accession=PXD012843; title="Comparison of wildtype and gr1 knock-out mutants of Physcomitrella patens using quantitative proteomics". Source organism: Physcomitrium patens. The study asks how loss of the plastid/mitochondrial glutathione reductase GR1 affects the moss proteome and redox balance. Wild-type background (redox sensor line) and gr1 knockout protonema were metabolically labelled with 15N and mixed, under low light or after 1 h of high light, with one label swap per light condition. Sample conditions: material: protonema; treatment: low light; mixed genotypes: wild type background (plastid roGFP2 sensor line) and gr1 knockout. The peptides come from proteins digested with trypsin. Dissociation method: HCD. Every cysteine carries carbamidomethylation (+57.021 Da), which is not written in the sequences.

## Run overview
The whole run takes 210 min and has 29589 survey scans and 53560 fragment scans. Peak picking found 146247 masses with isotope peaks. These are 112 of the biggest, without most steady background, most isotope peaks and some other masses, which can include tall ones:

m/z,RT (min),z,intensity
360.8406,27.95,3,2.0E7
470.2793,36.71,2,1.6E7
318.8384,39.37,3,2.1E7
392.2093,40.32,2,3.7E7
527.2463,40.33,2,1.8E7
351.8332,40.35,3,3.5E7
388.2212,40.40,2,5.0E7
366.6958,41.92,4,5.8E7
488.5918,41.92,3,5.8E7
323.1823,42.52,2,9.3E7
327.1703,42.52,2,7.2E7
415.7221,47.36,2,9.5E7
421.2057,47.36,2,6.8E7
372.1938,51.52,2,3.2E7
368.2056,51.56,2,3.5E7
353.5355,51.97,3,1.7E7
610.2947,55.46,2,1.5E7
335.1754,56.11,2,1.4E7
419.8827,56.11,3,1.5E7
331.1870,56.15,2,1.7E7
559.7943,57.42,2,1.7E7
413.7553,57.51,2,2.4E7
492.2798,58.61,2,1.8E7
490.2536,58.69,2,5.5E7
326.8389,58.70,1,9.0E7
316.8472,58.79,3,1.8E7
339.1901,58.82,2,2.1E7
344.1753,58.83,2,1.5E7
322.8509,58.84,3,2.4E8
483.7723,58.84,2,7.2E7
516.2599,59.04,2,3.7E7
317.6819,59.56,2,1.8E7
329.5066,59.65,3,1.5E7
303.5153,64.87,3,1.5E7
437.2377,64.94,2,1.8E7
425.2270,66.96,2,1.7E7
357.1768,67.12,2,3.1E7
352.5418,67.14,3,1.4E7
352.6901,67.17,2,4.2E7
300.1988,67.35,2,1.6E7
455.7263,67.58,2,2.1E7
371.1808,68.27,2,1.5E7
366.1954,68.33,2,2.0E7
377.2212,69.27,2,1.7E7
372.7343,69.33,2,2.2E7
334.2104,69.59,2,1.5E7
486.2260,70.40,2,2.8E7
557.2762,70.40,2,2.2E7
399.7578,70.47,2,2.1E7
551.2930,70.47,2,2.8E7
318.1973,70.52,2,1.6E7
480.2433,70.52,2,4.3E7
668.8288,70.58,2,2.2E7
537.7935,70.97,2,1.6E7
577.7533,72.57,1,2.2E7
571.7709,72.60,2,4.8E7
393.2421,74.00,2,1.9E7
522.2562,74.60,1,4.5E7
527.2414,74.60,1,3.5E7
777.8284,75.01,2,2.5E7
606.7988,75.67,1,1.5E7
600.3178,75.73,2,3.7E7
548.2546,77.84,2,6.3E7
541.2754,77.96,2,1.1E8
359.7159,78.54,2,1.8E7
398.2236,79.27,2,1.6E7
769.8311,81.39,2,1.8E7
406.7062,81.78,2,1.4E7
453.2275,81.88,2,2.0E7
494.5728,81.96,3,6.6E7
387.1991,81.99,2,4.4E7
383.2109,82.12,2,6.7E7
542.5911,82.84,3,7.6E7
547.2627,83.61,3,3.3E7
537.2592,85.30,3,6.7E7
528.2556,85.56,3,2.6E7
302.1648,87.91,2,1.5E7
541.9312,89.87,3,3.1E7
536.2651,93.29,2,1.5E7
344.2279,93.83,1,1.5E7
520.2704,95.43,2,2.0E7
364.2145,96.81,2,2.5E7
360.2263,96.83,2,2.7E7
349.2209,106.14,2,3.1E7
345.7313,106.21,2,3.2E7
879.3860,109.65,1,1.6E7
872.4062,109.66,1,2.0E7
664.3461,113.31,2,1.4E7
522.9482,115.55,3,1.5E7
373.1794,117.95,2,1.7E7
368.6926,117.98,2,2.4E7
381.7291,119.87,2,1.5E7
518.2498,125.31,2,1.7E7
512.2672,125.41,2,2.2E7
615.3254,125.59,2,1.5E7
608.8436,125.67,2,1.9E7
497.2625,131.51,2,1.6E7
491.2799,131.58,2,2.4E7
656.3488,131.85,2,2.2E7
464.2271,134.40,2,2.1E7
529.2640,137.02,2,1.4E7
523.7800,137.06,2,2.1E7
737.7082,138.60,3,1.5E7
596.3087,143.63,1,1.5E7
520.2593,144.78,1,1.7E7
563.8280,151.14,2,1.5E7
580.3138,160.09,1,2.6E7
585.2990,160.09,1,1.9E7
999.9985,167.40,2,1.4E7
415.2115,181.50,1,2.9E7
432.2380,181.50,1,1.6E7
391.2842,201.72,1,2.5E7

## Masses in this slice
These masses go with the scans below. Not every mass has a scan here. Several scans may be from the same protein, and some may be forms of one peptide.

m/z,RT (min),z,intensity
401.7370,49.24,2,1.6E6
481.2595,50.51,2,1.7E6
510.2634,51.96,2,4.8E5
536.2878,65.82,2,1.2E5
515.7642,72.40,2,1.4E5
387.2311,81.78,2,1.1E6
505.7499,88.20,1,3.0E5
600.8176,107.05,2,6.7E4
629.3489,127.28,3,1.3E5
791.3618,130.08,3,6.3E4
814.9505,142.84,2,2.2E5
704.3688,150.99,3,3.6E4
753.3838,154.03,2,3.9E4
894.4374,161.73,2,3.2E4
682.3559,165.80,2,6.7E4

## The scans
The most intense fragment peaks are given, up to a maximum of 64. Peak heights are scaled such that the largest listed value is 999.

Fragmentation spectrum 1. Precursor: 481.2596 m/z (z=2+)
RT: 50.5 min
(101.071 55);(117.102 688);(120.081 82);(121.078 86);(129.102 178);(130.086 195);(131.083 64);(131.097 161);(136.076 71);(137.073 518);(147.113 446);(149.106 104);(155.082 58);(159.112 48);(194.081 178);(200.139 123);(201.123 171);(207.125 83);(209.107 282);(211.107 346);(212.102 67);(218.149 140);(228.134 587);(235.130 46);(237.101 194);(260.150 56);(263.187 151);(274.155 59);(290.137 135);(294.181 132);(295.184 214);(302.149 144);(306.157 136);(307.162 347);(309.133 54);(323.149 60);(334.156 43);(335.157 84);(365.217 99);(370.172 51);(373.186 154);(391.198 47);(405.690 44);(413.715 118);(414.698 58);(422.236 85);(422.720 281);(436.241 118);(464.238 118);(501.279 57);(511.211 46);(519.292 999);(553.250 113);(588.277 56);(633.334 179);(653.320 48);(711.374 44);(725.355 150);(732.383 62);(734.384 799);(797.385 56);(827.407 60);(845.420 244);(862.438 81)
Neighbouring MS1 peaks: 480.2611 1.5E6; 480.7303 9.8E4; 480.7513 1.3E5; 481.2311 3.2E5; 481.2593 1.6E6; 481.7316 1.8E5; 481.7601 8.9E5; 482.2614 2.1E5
Peak annotations:
y1 147.11
y2 218.15
y3 365.22
y4 422.24
y5 519.29
y5(2+) 260.15
y6 633.33
y7 734.38
y8 862.44
b2 228.13
y1-H2O 129.10
y1-NH3 130.09
y2-NH3 201.12
y8-NH3 845.42
y8-H2O(2+) 422.72
b2-NH3 211.11
b8-H2O 797.39
a2 200.14
PG internal 155.08
NP internal 212.10
PGF internal 302.15
TNPG internal 370.17
PGFA internal 373.19
imm Q 101.07
imm F 120.08
Suggested sequence: VQTNPGFAK (almost certain)
From: Uncharacterized protein (LOC112288675, A9SAR7)

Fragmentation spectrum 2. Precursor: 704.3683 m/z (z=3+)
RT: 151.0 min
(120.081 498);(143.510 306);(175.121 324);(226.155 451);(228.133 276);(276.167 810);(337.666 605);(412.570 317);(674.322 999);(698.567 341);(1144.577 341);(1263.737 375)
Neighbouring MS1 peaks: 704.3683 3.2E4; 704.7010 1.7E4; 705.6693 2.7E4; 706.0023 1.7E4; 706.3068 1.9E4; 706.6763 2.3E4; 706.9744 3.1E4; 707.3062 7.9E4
Peak annotations: no ion series assigned
Suggested sequence: unknown

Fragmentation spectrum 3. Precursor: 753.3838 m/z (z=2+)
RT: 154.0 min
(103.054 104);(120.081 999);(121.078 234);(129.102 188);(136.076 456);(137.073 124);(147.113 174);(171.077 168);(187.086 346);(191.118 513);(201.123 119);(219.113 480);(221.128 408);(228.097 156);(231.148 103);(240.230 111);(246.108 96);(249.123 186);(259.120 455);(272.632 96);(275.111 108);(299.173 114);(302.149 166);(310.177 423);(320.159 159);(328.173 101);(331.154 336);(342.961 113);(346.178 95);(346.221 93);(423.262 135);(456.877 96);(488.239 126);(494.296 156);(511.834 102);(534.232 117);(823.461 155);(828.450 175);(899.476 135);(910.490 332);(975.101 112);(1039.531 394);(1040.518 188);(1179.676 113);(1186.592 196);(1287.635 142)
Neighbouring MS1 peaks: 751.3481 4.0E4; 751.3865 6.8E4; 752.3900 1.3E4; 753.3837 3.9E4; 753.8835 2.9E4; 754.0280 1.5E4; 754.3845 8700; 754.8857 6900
Peak annotations:
y1 147.11
y2 310.18
y3 423.26
y4 494.30
y7 823.46
y8 910.49
y9 1039.53
y10 1186.59
y11 1287.64
b2 219.11
b3 320.16
y1-H2O 129.10
b3-H2O 302.15
a2 191.12
TV internal 201.12
TF-CO internal 221.13
TF internal 249.12
imm F 120.08
imm Y 136.08
Suggested sequence: FATFESTVEAIYK (almost certain)
From: Uncharacterized protein (LOC112288675, A9SAR7)

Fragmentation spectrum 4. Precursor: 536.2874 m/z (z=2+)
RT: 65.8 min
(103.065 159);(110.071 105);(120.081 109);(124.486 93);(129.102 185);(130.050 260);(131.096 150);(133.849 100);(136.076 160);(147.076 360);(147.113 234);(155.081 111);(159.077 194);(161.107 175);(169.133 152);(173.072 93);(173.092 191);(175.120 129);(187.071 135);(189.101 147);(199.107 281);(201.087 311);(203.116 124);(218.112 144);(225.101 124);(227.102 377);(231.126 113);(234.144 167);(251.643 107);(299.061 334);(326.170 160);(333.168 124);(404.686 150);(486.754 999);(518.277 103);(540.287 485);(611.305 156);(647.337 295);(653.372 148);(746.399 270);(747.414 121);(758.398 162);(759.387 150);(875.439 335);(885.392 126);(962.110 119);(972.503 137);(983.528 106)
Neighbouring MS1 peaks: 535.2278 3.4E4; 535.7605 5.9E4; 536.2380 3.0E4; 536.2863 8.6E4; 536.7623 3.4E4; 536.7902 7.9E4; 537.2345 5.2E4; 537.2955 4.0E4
Peak annotations:
y1 147.11
y2 234.14
y6 647.34
y7 746.40
y8 875.44
y9 972.50
y9(2+) 486.75
b3 326.17
y1-H2O 129.10
a2 169.13
Suggested sequence: VPEVANVESK (almost certain)
From: NAC-A/B domain-containing protein (LOC112276184, A0A2K1IJI9)

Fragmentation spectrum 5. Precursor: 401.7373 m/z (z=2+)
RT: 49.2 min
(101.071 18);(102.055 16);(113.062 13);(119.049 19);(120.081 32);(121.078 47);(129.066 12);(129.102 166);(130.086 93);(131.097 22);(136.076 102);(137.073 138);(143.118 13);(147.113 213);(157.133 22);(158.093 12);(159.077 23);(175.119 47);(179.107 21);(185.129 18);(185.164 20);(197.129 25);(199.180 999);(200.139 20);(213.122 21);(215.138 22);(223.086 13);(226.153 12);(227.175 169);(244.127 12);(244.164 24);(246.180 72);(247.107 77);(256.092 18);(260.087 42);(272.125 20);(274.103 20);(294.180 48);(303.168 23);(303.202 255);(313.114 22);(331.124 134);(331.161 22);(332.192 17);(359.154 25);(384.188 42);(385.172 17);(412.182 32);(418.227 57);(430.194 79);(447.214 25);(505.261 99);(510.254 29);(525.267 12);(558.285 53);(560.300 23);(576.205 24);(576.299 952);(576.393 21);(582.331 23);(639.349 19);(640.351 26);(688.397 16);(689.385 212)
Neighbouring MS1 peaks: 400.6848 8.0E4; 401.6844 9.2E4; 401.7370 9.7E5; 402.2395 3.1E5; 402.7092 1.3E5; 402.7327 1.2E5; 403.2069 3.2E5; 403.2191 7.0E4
Peak annotations:
y1 147.11
y2 246.18
y3 303.20
y4 418.23
y5 505.26
y6 576.30
y7 689.39
b2 227.18
y1-H2O 129.10
y1-NH3 130.09
y5-H2O(2+) 244.13
y6-H2O 558.29
a2 199.18
IA-CO internal 157.13
AS internal 159.08
IA internal 185.13
ASD-H2O internal 256.09
SDG internal 260.09
DGV internal 272.13
ASD internal 274.10
ASDG internal 331.12
SDGV internal 359.15
Suggested sequence: LIASDGVK (almost certain)
From: Uncharacterized protein (LOC112288675, A9SAR7)

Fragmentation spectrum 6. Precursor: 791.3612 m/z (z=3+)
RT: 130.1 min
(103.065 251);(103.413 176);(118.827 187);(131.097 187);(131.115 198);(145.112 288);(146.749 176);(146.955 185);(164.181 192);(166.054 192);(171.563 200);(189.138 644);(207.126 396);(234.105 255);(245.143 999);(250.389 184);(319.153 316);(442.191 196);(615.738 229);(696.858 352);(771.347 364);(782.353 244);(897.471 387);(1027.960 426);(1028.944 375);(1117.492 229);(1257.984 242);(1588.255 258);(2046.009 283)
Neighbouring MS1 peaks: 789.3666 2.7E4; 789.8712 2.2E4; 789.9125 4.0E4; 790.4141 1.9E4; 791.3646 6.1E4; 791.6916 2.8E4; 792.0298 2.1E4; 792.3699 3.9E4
Peak annotations: no ion series assigned
Suggested sequence: no peptide assigned

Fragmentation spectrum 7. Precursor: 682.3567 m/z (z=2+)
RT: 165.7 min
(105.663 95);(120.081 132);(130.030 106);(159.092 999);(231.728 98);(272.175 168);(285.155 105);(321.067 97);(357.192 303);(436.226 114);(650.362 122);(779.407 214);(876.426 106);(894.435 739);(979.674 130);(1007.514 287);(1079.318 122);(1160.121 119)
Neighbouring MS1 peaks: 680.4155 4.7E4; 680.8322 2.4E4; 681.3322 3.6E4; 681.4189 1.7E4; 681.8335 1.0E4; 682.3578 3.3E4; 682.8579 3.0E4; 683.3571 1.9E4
Peak annotations:
y3 436.23
y5 650.36
y6 779.41
y7 894.44
y8 1007.51
b3 357.19
y7-H2O 876.43
imm F 120.08
imm W 159.09
Suggested sequence: LGWIDETLFNR (almost certain)
From: 3-dehydroquinate synthase, chloroplastic (LOC112290599, A0A2K1JN40)

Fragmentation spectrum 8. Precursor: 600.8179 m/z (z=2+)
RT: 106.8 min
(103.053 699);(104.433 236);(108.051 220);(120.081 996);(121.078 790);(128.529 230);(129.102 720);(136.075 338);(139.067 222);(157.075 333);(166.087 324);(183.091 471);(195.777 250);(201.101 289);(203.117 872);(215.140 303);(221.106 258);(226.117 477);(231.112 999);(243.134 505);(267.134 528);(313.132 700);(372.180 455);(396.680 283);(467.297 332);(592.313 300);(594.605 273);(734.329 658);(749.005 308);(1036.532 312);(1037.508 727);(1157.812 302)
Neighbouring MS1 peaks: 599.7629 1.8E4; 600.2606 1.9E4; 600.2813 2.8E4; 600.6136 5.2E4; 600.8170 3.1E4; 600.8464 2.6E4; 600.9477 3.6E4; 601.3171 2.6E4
Peak annotations:
y1 166.09
y2 267.13
y7 734.33
b4 467.30
p-NH3(2+) 592.31
imm F 120.08
Suggested sequence: KLPQPPEGSTF (highly likely)
From: UBC core domain-containing protein (LOC112281613, A9SAD0)

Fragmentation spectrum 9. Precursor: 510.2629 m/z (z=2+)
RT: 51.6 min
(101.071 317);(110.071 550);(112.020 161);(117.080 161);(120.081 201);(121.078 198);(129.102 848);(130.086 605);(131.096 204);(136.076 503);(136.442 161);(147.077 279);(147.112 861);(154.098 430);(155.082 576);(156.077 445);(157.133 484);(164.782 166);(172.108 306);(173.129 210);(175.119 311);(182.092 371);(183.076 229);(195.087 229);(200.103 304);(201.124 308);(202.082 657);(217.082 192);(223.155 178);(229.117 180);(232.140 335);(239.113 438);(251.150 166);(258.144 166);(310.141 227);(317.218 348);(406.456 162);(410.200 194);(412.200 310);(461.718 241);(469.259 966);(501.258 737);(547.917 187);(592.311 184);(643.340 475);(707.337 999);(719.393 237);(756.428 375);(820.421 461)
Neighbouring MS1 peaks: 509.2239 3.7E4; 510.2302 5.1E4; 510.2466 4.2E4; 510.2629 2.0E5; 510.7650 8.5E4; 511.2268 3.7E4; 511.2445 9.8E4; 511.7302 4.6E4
Peak annotations:
y1 147.11
y3 317.22
y5 592.31
y6 707.34
y7 820.42
b2 200.10
y1-H2O 129.10
y1-NH3 130.09
y6-CH4SO 643.34
y7-CH4SO 756.43
b2-H2O 182.09
b2-NH3 183.08
b4-H2O 410.20
a1 101.07
a2 172.11
p-H2O(2+) 501.26
Suggested sequence: QAIDQM[+15.9949]GLK (almost certain)
From: Uncharacterized protein (LOC112288675, A9SAR7)

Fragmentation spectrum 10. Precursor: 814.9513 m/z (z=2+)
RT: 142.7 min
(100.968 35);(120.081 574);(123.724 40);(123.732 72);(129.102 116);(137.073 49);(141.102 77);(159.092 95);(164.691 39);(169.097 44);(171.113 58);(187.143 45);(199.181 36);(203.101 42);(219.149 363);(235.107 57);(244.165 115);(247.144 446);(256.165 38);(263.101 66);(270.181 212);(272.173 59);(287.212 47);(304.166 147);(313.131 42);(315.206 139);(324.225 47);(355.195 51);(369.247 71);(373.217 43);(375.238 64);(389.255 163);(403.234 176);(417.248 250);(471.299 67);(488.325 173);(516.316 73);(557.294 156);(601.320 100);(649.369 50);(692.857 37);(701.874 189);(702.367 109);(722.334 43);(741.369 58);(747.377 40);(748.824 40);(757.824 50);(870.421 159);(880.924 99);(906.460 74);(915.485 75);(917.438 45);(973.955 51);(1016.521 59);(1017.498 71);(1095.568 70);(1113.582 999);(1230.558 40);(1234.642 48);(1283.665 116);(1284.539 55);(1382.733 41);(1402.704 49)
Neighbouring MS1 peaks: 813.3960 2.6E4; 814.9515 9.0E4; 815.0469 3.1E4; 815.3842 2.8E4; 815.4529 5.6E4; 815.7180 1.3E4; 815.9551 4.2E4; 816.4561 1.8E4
Peak annotations:
y2 244.17
y5 601.32
y9 915.49
y10 1016.52
y11 1113.58
y11(2+) 557.29
y13 1283.67
y14 1382.73
b2 247.14
b4 403.23
b5 516.32
y1-H2O 129.10
y3-H2O 355.20
y11-H2O 1095.57
a2 219.15
a4 375.24
a5 488.33
GL internal 171.11
TT internal 203.10
GVV internal 256.17
VGL internal 270.18
FVG internal 304.17
FVGL internal 417.25
imm F 120.08
Suggested sequence: VFVGLPTTGGVVEEPK (almost certain)
From: Uncharacterized protein (LOC112288675, A9SAR7)

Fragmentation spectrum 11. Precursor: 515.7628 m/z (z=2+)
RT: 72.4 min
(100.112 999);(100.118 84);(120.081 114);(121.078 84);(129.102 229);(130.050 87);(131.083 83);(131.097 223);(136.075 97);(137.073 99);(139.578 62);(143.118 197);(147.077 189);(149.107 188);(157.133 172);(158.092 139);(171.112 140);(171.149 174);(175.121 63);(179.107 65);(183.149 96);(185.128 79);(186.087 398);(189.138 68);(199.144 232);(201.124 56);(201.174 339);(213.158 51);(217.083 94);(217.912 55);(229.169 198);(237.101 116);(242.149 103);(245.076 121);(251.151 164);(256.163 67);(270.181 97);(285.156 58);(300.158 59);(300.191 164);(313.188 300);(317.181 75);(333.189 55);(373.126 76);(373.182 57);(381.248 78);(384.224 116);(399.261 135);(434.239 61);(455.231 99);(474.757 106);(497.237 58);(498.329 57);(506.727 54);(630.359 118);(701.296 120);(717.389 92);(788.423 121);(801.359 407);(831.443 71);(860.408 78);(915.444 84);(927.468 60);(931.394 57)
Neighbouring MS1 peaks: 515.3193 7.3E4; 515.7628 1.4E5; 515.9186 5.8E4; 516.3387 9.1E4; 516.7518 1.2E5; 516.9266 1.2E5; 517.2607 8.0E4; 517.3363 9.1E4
Peak annotations:
y1 175.12
y4 434.24
y6 630.36
y8 860.41
b2 171.11
y1-NH3 158.09
a2 143.12
Suggested sequence: GLDDPVASTR (highly likely)
From: TOG domain-containing protein (LOC112274808, A0A2K1IMT6)

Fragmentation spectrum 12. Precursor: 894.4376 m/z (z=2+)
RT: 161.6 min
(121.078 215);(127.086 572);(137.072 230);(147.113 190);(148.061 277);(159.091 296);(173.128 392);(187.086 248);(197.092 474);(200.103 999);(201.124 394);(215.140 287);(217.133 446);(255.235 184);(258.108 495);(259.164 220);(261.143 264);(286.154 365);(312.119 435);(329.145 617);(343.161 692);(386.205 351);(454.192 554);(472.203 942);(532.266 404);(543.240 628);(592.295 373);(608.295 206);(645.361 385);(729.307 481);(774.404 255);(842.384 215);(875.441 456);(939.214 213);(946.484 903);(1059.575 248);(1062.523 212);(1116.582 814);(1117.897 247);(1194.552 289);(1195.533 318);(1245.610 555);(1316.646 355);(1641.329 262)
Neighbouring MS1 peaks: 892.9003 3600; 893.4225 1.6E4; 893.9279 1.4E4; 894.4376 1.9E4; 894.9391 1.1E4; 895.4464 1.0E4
Peak annotations:
y1 147.11
y4 532.27
y5 645.36
y6 774.40
y7 875.44
y8 946.48
y9 1059.58
y10 1116.58
y11 1245.61
y12 1316.65
b3 343.16
b4 472.20
b5 543.24
b7 729.31
b8 842.38
y3-NH3 386.21
b2-H2O 197.09
b4-H2O 454.19
AQ internal 200.10
QE internal 258.11
AQE internal 329.15
Suggested sequence: [+42.0106]-TAQEAEGLATELEQQK (almost certain)
From: a variant or close relative of NAC-A/B domain-containing protein (LOC112276184, A0A2K1IJI9)

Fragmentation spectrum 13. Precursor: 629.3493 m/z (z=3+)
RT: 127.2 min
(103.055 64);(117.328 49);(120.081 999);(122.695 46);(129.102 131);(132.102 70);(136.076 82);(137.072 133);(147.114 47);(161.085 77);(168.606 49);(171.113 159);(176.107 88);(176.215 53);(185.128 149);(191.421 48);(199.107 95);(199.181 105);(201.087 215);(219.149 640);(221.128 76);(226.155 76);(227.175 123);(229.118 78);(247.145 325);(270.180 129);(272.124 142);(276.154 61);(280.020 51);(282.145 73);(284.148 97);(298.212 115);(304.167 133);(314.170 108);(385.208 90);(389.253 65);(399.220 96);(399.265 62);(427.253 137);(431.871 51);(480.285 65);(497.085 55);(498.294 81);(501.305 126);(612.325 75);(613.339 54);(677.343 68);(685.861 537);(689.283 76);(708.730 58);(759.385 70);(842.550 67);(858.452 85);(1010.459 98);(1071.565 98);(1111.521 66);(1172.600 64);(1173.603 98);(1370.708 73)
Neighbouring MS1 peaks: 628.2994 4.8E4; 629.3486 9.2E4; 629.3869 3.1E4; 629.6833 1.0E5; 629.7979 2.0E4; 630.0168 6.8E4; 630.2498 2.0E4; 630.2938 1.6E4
Relative to scan 10, the neutral mass is about 257.14 Da heavier. Recurring here: that scan's b2. Shifted by that mass, divided by the ion's charge: scan 10's y2 to 501.31 (y4 here), y5 to 858.45 (y7 here), y9 to 1172.60 (y11 here), y11 to 1370.71 (y13 here), y11(2+) to 685.86 (y13(2+) here).
Peak annotations:
y2 276.15
y4 501.31
y6 759.39
y7 858.45
y10 1071.57
y11 1172.60
y13 1370.71
y13(2+) 685.86
b2 247.15
y5-H2O 612.33
y13-NH3(2+) 677.34
a2 219.15
GL internal 171.11
PT internal 199.11
PK internal 226.16
VE internal 229.12
VGL internal 270.18
FVG internal 304.17
GVVE internal 385.21
imm F 120.08
Suggested sequence: VFVGLPTTGGVVEEPKKE (highly likely)
From: Uncharacterized protein (LOC112288675, A9SAR7)

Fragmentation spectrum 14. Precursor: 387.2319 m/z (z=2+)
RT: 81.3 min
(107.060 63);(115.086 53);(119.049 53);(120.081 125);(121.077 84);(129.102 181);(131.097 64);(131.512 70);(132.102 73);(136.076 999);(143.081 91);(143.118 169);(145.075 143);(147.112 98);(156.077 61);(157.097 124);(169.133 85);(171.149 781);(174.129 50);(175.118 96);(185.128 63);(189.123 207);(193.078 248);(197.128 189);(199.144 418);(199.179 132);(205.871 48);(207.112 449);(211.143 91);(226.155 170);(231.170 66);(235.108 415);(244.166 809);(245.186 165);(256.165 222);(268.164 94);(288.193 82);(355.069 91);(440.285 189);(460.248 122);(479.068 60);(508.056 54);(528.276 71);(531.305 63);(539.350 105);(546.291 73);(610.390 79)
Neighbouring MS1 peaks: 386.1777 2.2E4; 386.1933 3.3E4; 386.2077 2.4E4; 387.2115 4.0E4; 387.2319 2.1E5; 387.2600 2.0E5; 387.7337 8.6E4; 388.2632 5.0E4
Peak annotations:
y1 147.11
y2 244.17
y4 440.29
y5 539.35
y6 610.39
b2 235.11
y1-H2O 129.10
y2-H2O 226.16
a2 207.11
AVP internal 268.16
imm Y 136.08
Suggested sequence: YAVPVPK (almost certain)
From: Uncharacterized protein (LOC112288675, A9SAR7)

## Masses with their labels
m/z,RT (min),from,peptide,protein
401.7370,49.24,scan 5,LIASDGVK,Uncharacterized protein (A9SAR7)
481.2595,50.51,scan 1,VQTNPGFAK,Uncharacterized protein (A9SAR7)
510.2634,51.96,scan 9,QAIDQM[+15.9949]GLK,Uncharacterized protein (A9SAR7)
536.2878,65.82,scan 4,VPEVANVESK,NAC-A/B domain-containing protein (A0A2K1IJI9)
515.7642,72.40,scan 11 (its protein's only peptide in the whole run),GLDDPVASTR,TOG domain-containing protein (A0A2K1IMT6) (rests on one peptide)
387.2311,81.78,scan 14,YAVPVPK,Uncharacterized protein (A9SAR7)
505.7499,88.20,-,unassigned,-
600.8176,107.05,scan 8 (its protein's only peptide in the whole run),KLPQPPEGSTF,UBC core domain-containing protein (A9SAD0) (rests on one peptide)
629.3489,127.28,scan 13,VFVGLPTTGGVVEEPKKE,Uncharacterized protein (A9SAR7)
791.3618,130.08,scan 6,unassigned,-
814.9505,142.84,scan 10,VFVGLPTTGGVVEEPK,Uncharacterized protein (A9SAR7)
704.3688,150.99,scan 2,unassigned,-
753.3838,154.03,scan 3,FATFESTVEAIYK,Uncharacterized protein (A9SAR7)
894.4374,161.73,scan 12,[+42.0106]-TAQEAEGLATELEQQK,a variant or close relative of NAC-A/B domain-containing protein (A0A2K1IJI9)
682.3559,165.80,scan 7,LGWIDETLFNR,"3-dehydroquinate synthase, chloroplastic (A0A2K1JN40)"

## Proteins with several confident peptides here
- Scans 1, 3, 5, 9, 10, 13 and 14: 7 peptides of Uncharacterized protein (LOC112288675, A9SAR7). These scans cover residues 213-221, 230-237, 258-277, 324-332 and 362-379 of its 379 residues.
- Scans 4 and 12: 2 peptides of NAC-A/B domain-containing protein (LOC112276184, A0A2K1IJI9) or of its close relatives.